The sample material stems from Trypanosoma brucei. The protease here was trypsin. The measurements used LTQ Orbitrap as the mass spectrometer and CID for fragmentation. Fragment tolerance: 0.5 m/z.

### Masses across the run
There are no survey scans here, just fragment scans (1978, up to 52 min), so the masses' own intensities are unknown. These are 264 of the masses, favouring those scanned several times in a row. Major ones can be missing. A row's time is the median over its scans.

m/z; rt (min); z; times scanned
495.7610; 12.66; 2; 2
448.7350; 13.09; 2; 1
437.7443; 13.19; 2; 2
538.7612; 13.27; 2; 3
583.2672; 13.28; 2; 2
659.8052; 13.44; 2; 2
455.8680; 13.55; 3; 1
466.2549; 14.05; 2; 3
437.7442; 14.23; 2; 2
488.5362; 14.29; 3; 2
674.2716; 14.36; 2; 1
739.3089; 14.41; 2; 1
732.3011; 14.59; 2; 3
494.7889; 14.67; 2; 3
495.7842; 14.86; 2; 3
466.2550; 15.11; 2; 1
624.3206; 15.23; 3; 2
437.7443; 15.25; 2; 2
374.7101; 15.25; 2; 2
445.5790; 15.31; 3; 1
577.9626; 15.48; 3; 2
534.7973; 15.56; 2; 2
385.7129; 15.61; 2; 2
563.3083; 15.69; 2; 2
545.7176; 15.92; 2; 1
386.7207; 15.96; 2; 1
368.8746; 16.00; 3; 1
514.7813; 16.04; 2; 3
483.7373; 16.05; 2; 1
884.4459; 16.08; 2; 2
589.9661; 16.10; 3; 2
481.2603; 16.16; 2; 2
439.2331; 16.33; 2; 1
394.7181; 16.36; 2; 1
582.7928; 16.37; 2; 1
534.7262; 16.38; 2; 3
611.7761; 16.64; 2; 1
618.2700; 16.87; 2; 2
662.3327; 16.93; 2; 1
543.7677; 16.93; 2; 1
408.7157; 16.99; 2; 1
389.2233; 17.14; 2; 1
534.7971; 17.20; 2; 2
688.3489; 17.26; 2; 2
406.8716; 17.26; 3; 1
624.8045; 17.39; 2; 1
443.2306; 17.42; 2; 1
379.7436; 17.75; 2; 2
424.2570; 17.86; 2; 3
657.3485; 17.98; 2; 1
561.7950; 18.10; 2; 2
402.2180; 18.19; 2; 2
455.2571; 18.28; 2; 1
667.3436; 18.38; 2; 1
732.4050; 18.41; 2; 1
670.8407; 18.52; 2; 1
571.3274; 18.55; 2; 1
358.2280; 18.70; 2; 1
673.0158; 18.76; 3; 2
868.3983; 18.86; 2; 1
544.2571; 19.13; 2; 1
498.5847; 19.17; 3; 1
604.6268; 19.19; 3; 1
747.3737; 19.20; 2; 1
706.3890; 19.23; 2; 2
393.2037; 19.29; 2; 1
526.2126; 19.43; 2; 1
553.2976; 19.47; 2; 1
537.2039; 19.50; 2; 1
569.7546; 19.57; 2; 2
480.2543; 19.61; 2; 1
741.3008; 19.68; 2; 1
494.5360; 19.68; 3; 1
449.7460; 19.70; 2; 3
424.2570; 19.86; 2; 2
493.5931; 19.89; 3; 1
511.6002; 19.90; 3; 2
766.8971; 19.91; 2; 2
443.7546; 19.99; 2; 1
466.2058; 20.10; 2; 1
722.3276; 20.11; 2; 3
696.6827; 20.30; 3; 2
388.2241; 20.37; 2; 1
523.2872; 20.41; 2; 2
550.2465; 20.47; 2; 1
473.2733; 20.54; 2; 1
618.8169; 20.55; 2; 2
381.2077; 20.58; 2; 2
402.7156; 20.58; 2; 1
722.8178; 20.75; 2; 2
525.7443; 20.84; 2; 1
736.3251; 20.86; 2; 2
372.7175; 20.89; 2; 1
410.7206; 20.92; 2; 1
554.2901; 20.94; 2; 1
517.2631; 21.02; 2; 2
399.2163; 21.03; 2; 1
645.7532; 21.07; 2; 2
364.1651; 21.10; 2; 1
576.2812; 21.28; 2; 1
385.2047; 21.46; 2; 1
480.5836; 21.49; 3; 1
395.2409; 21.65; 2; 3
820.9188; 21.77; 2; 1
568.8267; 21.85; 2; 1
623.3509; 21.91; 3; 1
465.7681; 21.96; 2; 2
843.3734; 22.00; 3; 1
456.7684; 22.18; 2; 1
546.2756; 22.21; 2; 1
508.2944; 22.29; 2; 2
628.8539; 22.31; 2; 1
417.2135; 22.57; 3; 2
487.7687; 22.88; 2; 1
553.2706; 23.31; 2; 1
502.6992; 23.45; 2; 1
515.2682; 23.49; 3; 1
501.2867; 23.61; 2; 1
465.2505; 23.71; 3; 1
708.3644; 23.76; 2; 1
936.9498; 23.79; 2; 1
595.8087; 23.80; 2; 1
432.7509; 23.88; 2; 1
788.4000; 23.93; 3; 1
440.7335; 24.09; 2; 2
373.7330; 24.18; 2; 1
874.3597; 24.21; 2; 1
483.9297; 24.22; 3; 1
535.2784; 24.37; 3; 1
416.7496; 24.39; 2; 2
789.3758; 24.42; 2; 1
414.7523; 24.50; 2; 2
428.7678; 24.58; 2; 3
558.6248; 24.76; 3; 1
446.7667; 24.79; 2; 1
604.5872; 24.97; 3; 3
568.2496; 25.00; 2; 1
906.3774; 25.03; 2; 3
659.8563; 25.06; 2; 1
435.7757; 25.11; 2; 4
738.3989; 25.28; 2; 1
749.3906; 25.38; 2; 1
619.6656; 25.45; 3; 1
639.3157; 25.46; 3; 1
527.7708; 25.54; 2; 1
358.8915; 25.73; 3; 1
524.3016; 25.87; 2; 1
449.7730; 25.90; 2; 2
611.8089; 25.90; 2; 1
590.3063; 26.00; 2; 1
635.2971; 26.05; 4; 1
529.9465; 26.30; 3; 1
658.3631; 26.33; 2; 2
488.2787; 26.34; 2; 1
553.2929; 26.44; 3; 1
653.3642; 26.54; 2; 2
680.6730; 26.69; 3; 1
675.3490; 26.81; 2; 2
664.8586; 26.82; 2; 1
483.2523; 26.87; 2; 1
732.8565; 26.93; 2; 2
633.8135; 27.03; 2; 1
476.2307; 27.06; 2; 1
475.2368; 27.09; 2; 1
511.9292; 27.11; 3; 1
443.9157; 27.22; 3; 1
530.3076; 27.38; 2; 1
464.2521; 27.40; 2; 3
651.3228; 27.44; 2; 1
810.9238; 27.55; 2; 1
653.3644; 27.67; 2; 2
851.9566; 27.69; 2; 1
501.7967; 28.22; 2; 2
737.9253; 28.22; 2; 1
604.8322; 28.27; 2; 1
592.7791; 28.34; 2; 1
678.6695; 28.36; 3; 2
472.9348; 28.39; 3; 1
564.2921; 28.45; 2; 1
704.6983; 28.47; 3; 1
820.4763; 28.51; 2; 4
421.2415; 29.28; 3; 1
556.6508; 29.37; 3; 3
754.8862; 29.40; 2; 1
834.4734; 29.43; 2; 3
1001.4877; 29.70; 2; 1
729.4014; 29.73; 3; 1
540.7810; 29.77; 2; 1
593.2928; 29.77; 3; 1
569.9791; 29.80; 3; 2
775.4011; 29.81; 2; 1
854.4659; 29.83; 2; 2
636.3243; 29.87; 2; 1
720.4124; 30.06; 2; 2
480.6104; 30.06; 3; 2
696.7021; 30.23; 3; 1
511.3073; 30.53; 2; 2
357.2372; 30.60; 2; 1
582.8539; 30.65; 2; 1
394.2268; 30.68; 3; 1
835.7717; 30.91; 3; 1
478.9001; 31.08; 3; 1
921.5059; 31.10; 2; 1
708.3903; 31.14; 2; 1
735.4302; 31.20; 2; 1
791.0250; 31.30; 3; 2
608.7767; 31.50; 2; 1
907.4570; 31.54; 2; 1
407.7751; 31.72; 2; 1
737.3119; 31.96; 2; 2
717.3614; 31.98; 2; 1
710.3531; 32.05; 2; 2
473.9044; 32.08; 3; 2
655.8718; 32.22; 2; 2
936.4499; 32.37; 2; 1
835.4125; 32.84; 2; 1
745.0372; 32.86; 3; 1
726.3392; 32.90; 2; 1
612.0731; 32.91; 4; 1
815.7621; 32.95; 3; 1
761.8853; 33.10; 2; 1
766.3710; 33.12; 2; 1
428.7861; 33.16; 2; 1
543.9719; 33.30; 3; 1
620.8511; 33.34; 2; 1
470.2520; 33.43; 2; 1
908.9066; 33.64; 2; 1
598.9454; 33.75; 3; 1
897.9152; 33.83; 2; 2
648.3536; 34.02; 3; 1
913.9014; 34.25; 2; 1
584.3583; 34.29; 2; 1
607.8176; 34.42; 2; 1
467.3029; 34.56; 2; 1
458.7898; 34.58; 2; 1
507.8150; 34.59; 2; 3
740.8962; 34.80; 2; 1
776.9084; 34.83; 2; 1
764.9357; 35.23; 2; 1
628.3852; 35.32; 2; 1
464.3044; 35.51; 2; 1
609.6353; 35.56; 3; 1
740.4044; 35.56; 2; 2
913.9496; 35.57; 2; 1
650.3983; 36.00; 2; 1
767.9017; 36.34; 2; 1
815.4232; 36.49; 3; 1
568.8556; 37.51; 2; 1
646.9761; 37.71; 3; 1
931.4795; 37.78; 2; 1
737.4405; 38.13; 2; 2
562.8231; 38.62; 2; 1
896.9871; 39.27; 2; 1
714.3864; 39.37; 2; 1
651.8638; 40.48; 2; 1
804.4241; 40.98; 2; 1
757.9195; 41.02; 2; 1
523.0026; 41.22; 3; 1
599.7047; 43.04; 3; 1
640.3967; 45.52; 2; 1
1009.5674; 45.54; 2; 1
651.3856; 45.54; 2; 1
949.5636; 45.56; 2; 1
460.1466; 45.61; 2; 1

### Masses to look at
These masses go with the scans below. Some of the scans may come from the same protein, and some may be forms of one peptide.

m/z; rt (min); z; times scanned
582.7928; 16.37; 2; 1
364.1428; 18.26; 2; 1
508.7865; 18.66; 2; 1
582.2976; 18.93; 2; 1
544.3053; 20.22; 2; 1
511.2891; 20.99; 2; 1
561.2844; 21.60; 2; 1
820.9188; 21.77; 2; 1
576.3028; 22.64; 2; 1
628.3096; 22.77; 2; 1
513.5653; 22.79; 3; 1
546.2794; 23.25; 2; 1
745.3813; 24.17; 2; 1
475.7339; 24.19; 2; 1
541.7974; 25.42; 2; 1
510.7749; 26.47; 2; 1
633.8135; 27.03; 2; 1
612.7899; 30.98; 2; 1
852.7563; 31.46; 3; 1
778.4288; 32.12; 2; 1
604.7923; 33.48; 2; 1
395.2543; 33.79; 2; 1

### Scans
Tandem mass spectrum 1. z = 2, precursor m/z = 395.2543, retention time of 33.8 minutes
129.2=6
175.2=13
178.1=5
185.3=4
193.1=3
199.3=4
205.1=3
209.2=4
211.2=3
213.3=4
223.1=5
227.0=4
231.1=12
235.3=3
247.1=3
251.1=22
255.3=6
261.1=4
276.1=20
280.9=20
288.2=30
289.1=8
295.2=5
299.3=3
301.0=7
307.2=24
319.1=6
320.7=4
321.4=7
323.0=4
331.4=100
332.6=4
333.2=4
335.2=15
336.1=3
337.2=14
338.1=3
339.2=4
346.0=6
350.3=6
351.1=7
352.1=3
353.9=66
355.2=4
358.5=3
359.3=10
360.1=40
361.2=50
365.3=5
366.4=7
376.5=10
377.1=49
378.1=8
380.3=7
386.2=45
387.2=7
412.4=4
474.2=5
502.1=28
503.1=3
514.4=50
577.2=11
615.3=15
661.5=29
Annotated peaks: {"175.2": "y1", "288.2": "y2", "514.4": "y4", "661.5": "y5", "331.4": "y5++", "129.2": "b2", "276.1": "b3", "615.3": "b6", "386.2": "precursor-H2O++"}
Candidate: GAFILLR (very likely)
Protein: CS domain-containing protein (Tb11.01.3290, Q383D2)

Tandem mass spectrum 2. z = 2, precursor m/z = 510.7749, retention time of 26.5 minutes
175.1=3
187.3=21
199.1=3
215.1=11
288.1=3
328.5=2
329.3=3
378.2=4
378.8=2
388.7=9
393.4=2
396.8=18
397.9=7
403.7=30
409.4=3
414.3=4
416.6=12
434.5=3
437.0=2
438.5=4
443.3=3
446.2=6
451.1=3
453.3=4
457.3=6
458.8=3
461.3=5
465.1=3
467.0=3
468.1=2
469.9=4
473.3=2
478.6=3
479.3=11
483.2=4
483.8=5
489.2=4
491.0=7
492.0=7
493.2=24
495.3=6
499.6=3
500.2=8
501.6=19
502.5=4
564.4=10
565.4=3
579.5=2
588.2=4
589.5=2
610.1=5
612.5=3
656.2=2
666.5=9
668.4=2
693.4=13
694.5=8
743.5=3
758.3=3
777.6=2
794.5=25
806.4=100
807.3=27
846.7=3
Annotated peaks: {"175.1": "y1", "564.4": "y4", "693.4": "y5", "806.4": "y6", "403.7": "y6++", "215.1": "b2", "457.3": "b4", "187.3": "a2", "501.6": "precursor-H2O++", "565.4": "y4 iso1", "807.3": "y6 iso1"}
Candidate: TILEEM(+15.99)LR (very likely)
Protein: CS domain-containing protein (Tb11.01.3290, Q383D2)

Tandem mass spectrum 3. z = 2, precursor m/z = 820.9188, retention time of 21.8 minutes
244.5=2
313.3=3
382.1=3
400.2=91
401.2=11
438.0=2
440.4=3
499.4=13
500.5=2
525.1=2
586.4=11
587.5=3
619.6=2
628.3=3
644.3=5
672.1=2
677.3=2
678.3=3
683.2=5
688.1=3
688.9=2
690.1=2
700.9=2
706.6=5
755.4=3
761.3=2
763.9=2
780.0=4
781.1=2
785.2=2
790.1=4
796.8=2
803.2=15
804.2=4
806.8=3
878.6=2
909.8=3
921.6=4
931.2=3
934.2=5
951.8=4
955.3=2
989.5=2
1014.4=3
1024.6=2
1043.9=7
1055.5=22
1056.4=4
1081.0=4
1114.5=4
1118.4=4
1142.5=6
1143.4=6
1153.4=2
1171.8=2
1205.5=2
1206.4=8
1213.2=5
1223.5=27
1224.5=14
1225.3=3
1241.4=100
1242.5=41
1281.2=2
Annotated peaks: {"400.2": "y3", "499.4": "y4", "1055.5": "b10", "1142.5": "b11", "1241.4": "b12", "1223.5": "b12-H2O", "1114.5": "a11", "586.4": "y5 or y10++", "401.2": "y3 iso1", "500.5": "y4 iso1", "1056.4": "b10 iso1", "1143.4": "b11 iso1", "1224.5": "b12-H2O iso1"}
Candidate: VVEAAQDENVSVPQR (very likely)
Protein: Uncharacterized protein (Tb08.29O9.140, Q580H3)

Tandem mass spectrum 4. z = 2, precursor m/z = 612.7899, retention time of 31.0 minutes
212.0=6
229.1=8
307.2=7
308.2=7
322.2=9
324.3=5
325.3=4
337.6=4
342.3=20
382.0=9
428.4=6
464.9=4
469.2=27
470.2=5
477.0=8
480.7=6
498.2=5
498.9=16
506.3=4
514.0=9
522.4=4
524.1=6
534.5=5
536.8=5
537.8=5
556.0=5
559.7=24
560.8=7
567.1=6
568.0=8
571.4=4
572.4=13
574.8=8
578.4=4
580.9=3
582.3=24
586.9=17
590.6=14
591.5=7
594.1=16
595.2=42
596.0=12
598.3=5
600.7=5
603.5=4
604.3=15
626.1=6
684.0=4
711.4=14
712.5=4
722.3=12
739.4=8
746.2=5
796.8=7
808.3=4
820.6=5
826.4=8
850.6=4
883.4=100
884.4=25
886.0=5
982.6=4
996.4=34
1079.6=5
Annotated peaks: {"322.2": "y2", "469.2": "y3", "582.3": "y4", "711.4": "y5", "826.4": "y6", "883.4": "y7", "996.4": "y8", "498.9": "y8++", "229.1": "b2", "342.3": "b3", "808.3": "y6-H2O", "324.3": "b3-H2O", "470.2": "y3 iso1", "712.5": "y5 iso1", "884.4": "y7 iso1"}
Candidate: NNLGDELFM(+15.99)R (near certain)
Protein: RNA helicase (Tb05.45E22.770, Q57Z07)

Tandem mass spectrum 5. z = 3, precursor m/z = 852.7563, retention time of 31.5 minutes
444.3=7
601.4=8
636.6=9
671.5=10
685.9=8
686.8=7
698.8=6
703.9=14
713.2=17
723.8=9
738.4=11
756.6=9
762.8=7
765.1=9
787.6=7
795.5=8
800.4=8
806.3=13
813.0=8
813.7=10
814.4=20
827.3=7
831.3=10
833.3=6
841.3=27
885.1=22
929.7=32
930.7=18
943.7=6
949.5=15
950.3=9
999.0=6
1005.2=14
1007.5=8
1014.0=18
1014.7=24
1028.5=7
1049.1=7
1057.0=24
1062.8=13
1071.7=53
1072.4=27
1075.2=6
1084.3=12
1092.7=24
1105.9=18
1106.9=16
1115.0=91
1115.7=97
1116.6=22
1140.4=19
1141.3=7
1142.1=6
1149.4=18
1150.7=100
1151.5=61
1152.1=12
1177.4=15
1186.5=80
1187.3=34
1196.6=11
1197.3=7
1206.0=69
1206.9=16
Annotated peaks: no assignments
Candidate: no reliable match

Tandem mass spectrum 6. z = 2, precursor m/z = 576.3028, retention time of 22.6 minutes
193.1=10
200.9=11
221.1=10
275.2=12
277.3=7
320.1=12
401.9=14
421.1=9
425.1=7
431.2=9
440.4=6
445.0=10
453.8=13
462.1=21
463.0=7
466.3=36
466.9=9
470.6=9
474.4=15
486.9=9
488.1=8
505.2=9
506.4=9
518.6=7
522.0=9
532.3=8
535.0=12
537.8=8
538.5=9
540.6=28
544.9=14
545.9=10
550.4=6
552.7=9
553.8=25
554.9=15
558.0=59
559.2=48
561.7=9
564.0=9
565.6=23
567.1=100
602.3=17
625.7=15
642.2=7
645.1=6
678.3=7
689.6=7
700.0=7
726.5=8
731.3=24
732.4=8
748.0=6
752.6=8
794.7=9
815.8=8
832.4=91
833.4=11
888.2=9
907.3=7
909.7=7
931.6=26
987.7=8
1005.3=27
Annotated peaks: {"474.4": "y4", "602.3": "y5", "731.3": "y6", "832.4": "y7", "931.6": "y8", "466.3": "y8++", "221.1": "b2", "320.1": "b3", "421.1": "b4", "550.4": "b5", "678.3": "b6", "1005.3": "b9", "532.3": "b5-H2O", "193.1": "a2", "567.1": "precursor-H2O++", "732.4": "y6 iso1", "833.4": "y7 iso1"}
Candidate: GYVTEQEVVK (near certain)
Protein: EF-hand domain-containing protein (Tb11.02.0170, Q386Q3)

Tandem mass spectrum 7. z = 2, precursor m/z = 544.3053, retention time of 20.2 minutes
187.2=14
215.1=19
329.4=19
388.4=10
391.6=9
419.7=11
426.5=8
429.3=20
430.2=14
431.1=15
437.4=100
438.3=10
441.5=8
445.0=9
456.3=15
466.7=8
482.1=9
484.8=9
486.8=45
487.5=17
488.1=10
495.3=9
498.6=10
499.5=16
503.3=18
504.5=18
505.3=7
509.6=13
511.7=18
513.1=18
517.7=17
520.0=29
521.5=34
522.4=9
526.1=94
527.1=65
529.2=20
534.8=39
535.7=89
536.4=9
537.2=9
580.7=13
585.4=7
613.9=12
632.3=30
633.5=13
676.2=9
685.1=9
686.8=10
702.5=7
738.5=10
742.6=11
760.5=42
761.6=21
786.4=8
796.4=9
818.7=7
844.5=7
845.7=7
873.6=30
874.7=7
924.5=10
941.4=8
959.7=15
Annotated peaks: {"388.4": "y3", "503.3": "y4", "632.3": "y5", "760.5": "y6", "873.6": "y7", "437.4": "y7++", "486.8": "y8++", "215.1": "b2", "456.3": "b4", "585.4": "b5", "941.4": "b8", "796.4": "b7-NH3", "924.5": "b8-NH3", "535.7": "precursor-H2O++", "761.6": "y6 iso1", "874.7": "y7 iso1"}
Candidate: DVIQEDIKK (near certain)
Protein: Paraflagellar rod component, putative (Tb11.01.5100, Q382I7)

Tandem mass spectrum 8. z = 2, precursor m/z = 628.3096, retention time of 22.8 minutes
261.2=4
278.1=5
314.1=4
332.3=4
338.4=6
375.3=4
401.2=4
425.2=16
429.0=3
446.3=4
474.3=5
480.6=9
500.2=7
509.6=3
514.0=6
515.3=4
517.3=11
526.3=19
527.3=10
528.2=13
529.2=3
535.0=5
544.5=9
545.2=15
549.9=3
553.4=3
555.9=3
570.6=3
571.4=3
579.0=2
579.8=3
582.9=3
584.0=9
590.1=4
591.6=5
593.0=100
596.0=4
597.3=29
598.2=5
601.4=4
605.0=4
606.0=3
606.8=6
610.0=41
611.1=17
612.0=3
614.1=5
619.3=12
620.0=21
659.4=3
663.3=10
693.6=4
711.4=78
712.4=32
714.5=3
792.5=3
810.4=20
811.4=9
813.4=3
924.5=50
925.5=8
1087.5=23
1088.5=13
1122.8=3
Annotated peaks: {"425.2": "y3", "526.3": "y4", "597.3": "y5", "711.4": "y6", "810.4": "y7", "924.5": "y8", "1087.5": "y9", "544.5": "y9++", "593.0": "y10++", "332.3": "b3", "446.3": "b4", "545.2": "b5", "659.4": "b6", "584.0": "y10-H2O++", "314.1": "b3-H2O", "528.2": "b5-NH3", "813.4": "b8-H2O", "619.3": "precursor-H2O++", "529.2": "b5-NH3 iso1", "598.2": "y5 iso1", "712.4": "y6 iso1", "811.4": "y7 iso1", "925.5": "y8 iso1", "1088.5": "y9 iso1"}
Candidate: APYNVNATSYR (near certain)
Protein: Uncharacterized protein (Tb11.01.3190, Q383E0)

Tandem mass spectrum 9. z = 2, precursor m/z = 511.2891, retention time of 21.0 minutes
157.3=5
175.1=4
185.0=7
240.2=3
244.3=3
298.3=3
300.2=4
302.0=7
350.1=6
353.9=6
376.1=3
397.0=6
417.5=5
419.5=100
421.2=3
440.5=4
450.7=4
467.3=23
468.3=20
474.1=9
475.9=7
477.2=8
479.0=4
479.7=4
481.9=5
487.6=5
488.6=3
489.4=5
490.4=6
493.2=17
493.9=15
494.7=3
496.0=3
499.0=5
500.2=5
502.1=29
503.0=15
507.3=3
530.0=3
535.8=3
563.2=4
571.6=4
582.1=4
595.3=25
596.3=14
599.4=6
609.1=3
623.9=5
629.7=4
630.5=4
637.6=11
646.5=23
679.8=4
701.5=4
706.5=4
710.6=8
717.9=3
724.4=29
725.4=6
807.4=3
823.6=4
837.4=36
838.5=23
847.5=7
Annotated peaks: {"175.1": "y1", "467.3": "y3", "595.3": "y4", "724.4": "y5", "837.4": "y6", "419.5": "y6++", "847.5": "b7", "502.1": "precursor-H2O++", "725.4": "y5 iso1", "838.5": "y6 iso1"}
Candidate: AILEKYER (near certain)
Protein: Paraflagellar rod component, putative (Tb11.01.5100, Q382I7)

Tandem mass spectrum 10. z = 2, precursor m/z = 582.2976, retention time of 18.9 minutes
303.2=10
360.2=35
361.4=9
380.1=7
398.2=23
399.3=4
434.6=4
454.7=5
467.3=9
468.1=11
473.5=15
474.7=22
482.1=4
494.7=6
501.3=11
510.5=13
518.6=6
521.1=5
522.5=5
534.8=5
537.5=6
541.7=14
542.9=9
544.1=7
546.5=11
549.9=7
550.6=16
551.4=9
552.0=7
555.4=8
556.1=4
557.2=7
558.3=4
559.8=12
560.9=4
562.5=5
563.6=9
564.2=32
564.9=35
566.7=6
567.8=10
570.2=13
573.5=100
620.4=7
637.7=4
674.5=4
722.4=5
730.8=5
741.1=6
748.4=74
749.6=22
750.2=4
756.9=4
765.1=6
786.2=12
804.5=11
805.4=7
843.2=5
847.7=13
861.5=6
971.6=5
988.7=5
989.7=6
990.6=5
Annotated peaks: {"303.2": "y2", "360.2": "y3", "473.5": "y4", "620.4": "y5", "748.4": "y6", "474.7": "y8++", "510.5": "y9++", "804.5": "b8", "861.5": "b9", "501.3": "y9-H2O++", "398.2": "b5-H2O", "573.5": "precursor-H2O++", "361.4": "y3 iso1", "399.3": "b5-H2O iso1", "749.6": "y6 iso1", "805.4": "b8 iso1"}
Candidate: GSATVQM(+15.99)LGQR (near certain)
Protein: RNA helicase (Tb05.45E22.770, Q57Z07)

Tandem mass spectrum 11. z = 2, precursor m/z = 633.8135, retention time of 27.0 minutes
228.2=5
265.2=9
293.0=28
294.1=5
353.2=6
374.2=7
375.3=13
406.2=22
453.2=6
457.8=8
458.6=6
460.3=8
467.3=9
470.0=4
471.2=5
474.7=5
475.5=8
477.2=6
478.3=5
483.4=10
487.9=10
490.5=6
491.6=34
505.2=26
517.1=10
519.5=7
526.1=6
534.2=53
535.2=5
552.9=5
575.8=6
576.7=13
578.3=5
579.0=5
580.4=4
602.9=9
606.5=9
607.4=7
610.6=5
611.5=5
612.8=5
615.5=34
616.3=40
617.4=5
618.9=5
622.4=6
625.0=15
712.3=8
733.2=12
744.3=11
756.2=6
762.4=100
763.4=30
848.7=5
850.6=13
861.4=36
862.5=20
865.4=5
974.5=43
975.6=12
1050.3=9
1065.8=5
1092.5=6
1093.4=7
Annotated peaks: {"374.2": "y3", "534.2": "y4", "762.4": "y6", "861.4": "y7", "974.5": "y8", "487.9": "y8++", "293.0": "b2", "406.2": "b3", "505.2": "b4", "733.2": "b6", "1092.5": "b9", "517.1": "y4-NH3", "744.3": "y6-H2O", "265.2": "a2", "477.2": "a4", "865.4": "a7", "616.3": "b5-H2O or y5-NH3", "625.0": "precursor-H2O++", "535.2": "y4 iso1", "763.4": "y6 iso1", "862.5": "y7 iso1", "975.6": "y8 iso1"}
Candidate: YELVEVC(+57.02)AQR (near certain)
Protein: Paraflagellar rod component, putative (Tb11.01.5100, Q382I7)

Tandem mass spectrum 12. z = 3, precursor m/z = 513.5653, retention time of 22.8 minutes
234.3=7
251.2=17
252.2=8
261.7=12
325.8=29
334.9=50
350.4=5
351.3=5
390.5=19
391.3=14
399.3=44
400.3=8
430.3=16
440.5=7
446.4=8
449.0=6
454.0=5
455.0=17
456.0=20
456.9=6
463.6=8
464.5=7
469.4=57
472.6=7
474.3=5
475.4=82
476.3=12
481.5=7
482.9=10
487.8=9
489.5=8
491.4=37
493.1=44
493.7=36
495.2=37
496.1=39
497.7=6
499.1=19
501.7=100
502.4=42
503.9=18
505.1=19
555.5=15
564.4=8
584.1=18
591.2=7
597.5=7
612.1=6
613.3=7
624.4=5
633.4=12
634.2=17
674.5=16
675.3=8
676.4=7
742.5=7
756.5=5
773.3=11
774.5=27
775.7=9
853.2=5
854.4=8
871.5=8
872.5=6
Annotated peaks: no assignments
Candidate: no confident match

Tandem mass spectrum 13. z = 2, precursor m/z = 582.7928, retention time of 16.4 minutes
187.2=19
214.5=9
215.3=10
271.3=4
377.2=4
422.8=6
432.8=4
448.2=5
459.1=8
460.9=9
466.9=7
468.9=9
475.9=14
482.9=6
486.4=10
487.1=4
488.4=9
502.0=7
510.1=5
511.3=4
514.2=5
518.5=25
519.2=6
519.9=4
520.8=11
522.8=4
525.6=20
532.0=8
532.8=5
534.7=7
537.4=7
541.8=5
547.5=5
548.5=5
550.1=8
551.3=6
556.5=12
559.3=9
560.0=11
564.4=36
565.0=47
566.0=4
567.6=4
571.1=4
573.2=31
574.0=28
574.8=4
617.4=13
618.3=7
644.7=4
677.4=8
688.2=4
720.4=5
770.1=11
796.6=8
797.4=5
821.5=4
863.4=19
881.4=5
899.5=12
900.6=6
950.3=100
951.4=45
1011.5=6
Annotated peaks: {"377.2": "y3", "448.2": "y4", "519.2": "y5", "677.4": "y7", "863.4": "y9", "950.3": "y10", "475.9": "y10++", "215.3": "b2", "488.4": "b5", "899.5": "b10-H2O", "187.2": "a2", "900.6": "b10-H2O iso1", "951.4": "y10 iso1"}
Candidate: TISGESAAAETK (very likely)
Protein: EF-hand domain-containing protein (Tb11.02.0170, Q386Q3)

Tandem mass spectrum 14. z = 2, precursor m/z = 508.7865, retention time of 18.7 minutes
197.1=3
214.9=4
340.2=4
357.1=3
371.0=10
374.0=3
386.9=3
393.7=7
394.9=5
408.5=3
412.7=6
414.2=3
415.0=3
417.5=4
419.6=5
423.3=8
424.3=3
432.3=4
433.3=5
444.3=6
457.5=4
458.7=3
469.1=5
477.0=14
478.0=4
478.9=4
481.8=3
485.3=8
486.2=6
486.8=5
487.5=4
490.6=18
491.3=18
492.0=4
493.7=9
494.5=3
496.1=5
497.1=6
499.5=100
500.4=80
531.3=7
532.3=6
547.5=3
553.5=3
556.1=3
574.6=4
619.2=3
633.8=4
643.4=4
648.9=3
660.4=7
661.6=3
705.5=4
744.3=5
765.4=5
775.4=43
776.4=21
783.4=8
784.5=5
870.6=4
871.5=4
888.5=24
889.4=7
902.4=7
Annotated peaks: {"444.3": "y4", "531.3": "y5", "775.4": "y7", "888.5": "y8", "357.1": "b3", "783.4": "b7", "340.2": "b3-NH3", "469.1": "b4-NH3", "765.4": "b7-H2O", "499.5": "precursor-H2O++", "776.4": "y7 iso1", "784.5": "b7 iso1", "889.4": "y8 iso1"}
Candidate: KIDESPLSK (near certain)
Protein: Uncharacterized protein (Tb11.01.3190, Q383E0)

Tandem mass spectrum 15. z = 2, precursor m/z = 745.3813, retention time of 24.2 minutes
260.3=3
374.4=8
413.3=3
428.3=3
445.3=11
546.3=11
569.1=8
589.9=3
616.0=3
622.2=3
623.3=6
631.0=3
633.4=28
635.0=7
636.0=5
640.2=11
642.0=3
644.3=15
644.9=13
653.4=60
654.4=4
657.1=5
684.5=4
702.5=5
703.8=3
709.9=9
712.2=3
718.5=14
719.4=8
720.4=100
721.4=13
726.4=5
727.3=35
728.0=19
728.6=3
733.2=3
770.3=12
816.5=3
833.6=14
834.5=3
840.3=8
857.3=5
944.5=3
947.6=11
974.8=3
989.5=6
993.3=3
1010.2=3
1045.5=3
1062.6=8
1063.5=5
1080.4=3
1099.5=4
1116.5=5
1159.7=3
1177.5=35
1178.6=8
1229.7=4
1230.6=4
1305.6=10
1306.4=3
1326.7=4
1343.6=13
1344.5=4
Annotated peaks: {"260.3": "y2", "374.4": "y3", "445.3": "y4", "546.3": "y5", "633.4": "y6", "720.4": "y7", "833.6": "y8", "947.6": "y9", "1062.6": "y10", "1177.5": "y11", "1305.6": "y12", "653.4": "y12++", "709.9": "y13++", "770.3": "b7", "857.3": "b8", "944.5": "b9", "1116.5": "b11", "1230.6": "b12", "1343.6": "b13", "702.5": "y7-H2O", "816.5": "y8-NH3", "644.3": "y12-H2O++", "640.2": "b6-NH3", "840.3": "b8-NH3", "1099.5": "b11-NH3", "1326.7": "b13-NH3", "721.4": "y7 iso1", "834.5": "y8 iso1", "1063.5": "y10 iso1", "1178.6": "y11 iso1", "1344.5": "b13 iso1"}
Candidate: ALQDDNISSTANLK (near certain)
Protein: CS domain-containing protein (Tb11.01.3290, Q383D2)

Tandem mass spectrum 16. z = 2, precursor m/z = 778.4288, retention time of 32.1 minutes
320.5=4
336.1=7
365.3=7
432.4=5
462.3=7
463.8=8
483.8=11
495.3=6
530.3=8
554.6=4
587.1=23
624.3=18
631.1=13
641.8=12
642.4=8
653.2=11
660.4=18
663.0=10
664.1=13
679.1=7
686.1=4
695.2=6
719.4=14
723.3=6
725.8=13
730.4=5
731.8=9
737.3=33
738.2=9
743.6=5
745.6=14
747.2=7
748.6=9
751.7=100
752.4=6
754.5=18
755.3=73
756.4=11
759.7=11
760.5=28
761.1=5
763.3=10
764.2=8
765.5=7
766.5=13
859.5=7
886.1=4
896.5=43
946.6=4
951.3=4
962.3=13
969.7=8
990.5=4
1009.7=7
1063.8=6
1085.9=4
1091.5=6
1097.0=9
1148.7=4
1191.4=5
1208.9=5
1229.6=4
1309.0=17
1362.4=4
Annotated peaks: {"530.3": "y4", "587.1": "y5", "896.5": "y8", "1009.7": "y9", "660.4": "b7", "969.7": "b10", "765.5": "y7-H2O", "766.5": "y7-NH3", "642.4": "b7-H2O", "755.3": "b8-H2O", "432.4": "a5", "756.4": "b8-H2O iso1"}
Candidate: ATEASSLIPVGLQNR (very likely)
Protein: Signal recognition particle subunit SRP68 (Tb04.29M18.150, D6XFC1)

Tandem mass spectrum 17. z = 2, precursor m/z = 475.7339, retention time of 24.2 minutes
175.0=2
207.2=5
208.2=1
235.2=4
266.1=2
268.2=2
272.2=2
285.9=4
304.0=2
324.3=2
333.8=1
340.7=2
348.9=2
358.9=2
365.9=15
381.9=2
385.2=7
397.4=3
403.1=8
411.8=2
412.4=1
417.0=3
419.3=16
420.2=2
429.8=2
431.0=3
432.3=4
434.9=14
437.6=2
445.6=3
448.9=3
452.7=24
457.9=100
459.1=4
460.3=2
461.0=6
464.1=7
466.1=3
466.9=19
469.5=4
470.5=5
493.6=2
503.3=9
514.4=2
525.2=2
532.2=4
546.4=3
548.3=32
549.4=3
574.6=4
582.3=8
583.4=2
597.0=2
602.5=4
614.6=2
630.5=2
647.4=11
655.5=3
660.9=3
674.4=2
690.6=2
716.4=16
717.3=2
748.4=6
Annotated peaks: {"272.2": "y2", "419.3": "y3", "548.3": "y4", "647.4": "y5", "532.2": "b5", "365.9": "y6-H2O++", "385.2": "b4-H2O", "466.9": "precursor-H2O++", "420.2": "y3 iso1", "549.4": "y4 iso1"}
Candidate: DSTVEFPR (near certain)
Protein: Paraflagellar rod component, putative (Tb11.01.5100, Q382I7)

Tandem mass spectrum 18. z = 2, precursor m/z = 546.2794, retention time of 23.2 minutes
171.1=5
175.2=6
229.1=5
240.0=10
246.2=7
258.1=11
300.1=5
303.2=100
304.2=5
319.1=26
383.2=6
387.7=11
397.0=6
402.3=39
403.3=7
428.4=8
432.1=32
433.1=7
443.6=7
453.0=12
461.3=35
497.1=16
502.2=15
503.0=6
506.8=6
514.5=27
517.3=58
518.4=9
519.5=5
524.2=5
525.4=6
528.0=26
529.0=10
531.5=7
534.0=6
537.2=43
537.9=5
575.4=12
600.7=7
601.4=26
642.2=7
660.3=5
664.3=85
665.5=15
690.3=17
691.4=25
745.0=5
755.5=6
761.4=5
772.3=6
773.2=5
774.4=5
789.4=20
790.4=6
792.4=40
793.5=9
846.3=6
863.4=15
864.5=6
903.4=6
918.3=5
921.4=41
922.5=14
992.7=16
Annotated peaks: {"175.2": "y1", "246.2": "y2", "303.2": "y3", "402.3": "y4", "517.3": "y5", "664.3": "y6", "792.4": "y7", "921.4": "y8", "461.3": "y8++", "992.7": "y9", "171.1": "b2", "300.1": "b3", "428.4": "b4", "575.4": "b5", "690.3": "b6", "789.4": "b7", "846.3": "b8", "229.1": "y2-NH3", "774.4": "y7-H2O", "387.7": "y7-H2O++", "903.4": "y8-H2O", "772.3": "b7-NH3", "761.4": "a7", "537.2": "precursor-H2O++", "403.3": "y4 iso1", "518.4": "y5 iso1", "665.5": "y6 iso1", "790.4": "b7 iso1", "793.5": "y7 iso1", "922.5": "y8 iso1"}
Candidate: VAEQFDVGAR (near certain)
Protein: CS domain-containing protein (Tb11.01.3290, Q383D2)

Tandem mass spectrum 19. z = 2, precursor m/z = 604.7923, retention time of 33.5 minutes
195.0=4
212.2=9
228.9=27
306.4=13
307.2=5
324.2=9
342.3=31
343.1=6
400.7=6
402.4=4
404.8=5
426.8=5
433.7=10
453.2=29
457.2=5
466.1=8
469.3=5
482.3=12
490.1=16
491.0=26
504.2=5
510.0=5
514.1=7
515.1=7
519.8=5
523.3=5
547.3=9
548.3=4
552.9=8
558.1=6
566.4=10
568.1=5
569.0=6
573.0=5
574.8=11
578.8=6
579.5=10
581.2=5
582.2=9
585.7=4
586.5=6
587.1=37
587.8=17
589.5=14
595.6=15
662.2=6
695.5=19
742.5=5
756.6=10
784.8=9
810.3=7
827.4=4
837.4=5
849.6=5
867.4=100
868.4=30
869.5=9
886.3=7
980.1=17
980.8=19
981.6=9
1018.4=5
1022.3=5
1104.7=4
Relative to scan 4, this peptide measures about 16.00 Da lighter. The peaks in common include scan 4's b3. Shifted by that mass: scan 4's y2 to 306.4, y3 to 453.2, y4 to 566.4, y5 to 695.5, y7 to 867.4.
Annotated peaks: {"306.4": "y2", "453.2": "y3", "566.4": "y4", "695.5": "y5", "867.4": "y7", "980.8": "y8", "491.0": "y8++", "342.3": "b3", "756.6": "b7", "849.6": "y7-H2O", "212.2": "b2-NH3", "324.2": "b3-H2O", "868.4": "y7 iso1"}
Candidate: NNLGDELFMR (near certain)
Protein: RNA helicase (Tb05.45E22.770, Q57Z07)

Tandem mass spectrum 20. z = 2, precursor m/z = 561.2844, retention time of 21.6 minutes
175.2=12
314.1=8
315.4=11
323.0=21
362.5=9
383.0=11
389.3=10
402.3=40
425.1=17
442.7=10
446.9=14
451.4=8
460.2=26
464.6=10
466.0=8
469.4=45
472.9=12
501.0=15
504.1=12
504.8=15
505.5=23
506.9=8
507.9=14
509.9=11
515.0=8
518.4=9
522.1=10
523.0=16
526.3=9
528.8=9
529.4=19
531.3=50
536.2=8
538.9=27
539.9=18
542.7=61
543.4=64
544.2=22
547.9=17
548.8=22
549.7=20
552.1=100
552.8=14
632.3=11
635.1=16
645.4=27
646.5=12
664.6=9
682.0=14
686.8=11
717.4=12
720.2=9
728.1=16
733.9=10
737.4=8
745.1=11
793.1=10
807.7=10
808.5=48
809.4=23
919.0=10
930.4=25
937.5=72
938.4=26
Annotated peaks: {"175.2": "y1", "402.3": "y3", "531.3": "y4", "645.4": "y5", "808.5": "y6", "937.5": "y7", "469.4": "y7++", "504.8": "y8++", "552.1": "precursor-H2O++", "646.5": "y5 iso1", "809.4": "y6 iso1", "938.4": "y7 iso1"}
Candidate: LAEYNENIR (near certain)
Protein: BING4 C-terminal domain-containing protein (Tb08.26A17.590, Q57XC9)

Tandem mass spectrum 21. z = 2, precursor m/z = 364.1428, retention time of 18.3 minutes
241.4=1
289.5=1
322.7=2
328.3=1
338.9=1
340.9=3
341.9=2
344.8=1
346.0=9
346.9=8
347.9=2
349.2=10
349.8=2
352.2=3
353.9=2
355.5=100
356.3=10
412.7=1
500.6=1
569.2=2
Annotated peaks: no assignments
Candidate: unassigned

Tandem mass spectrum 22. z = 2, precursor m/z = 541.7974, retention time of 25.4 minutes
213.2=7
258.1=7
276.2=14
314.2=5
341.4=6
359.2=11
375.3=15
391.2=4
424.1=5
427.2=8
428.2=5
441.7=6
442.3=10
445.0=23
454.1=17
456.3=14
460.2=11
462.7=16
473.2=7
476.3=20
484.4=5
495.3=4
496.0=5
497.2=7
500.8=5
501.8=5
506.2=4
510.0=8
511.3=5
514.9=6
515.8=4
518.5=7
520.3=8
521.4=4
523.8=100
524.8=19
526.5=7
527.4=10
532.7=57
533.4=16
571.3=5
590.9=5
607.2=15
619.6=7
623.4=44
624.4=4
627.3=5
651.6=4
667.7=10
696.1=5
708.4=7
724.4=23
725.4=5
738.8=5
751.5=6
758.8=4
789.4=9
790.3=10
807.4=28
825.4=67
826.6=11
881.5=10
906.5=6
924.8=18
Annotated peaks: {"276.2": "y2", "375.3": "y3", "476.3": "y4", "623.4": "y5", "724.4": "y6", "825.4": "y7", "462.7": "y8++", "258.1": "b3", "359.2": "b4", "460.2": "b5", "607.2": "b6", "708.4": "b7", "807.4": "b8", "906.5": "y8-H2O", "442.3": "b5-H2O", "789.4": "b8-H2O", "532.7": "precursor-H2O++", "624.4": "y5 iso1", "725.4": "y6 iso1", "826.6": "y7 iso1"}
Candidate: SAVTTFTVTR (near certain)
Protein: EF-hand domain-containing protein (Tb11.02.0170, Q386Q3)

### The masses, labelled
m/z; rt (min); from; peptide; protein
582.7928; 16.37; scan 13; TISGESAAAETK; EF-hand domain-containing protein (Q386Q3)
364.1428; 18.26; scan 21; unassigned; -
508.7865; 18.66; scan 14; KIDESPLSK; Uncharacterized protein (Q383E0)
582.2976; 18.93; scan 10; GSATVQM(+15.99)LGQR; Tb05.45E22.770
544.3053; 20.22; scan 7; DVIQEDIKK; Paraflagellar rod component, putative (Q382I7)
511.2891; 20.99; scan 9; AILEKYER; Paraflagellar rod component, putative (Q382I7)
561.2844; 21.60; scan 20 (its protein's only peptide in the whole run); LAEYNENIR; Tb08.26A17.590 (rests on one peptide)
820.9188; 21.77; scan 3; VVEAAQDENVSVPQR; Tb08.29O9.140
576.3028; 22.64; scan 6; GYVTEQEVVK; EF-hand domain-containing protein (Q386Q3)
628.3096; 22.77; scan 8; APYNVNATSYR; Uncharacterized protein (Q383E0)
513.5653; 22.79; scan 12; unassigned; -
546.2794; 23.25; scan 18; VAEQFDVGAR; CS domain-containing protein (Q383D2)
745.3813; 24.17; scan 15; ALQDDNISSTANLK; CS domain-containing protein (Q383D2)
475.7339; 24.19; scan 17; DSTVEFPR; Paraflagellar rod component, putative (Q382I7)
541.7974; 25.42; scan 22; SAVTTFTVTR; EF-hand domain-containing protein (Q386Q3)
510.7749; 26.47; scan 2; TILEEM(+15.99)LR; CS domain-containing protein (Q383D2)
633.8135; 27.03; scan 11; YELVEVC(+57.02)AQR; Paraflagellar rod component, putative (Q382I7)
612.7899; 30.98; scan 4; NNLGDELFM(+15.99)R; Tb05.45E22.770
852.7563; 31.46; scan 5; unassigned; -
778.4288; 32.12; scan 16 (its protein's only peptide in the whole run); ATEASSLIPVGLQNR; Tb04.29M18.150 (rests on one peptide)
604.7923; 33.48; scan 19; NNLGDELFMR; Tb05.45E22.770
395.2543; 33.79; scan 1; GAFILLR; CS domain-containing protein (Q383D2)

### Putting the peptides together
- Scans 1, 2, 15 and 18: 4 peptides of CS domain-containing protein (Tb11.01.3290, Q383D2). These scans cover residues 232-239, 344-350 and 352-375 of its 623 residues.
- Scans 4, 10 and 19: 2 peptides of RNA helicase (Tb05.45E22.770, Q57Z07). These scans cover residues 496-506 and 519-528 of its 632 residues.
- Scans 6, 13 and 22: 3 peptides of EF-hand domain-containing protein (Tb11.02.0170, Q386Q3). These scans cover residues 114-123, 322-333 and 417-426 of its 573 residues.
- Scans 7, 9, 11 and 17: 4 peptides of Paraflagellar rod component, putative (Tb11.01.5100, Q382I7). These scans cover residues 125-132, 225-234, 277-285 and 514-521 of its 592 residues.
- Scans 8 and 14: 2 peptides of Uncharacterized protein (Tb11.01.3190, Q383E0). These scans cover residues 43-51 and 145-155 of its 550 residues.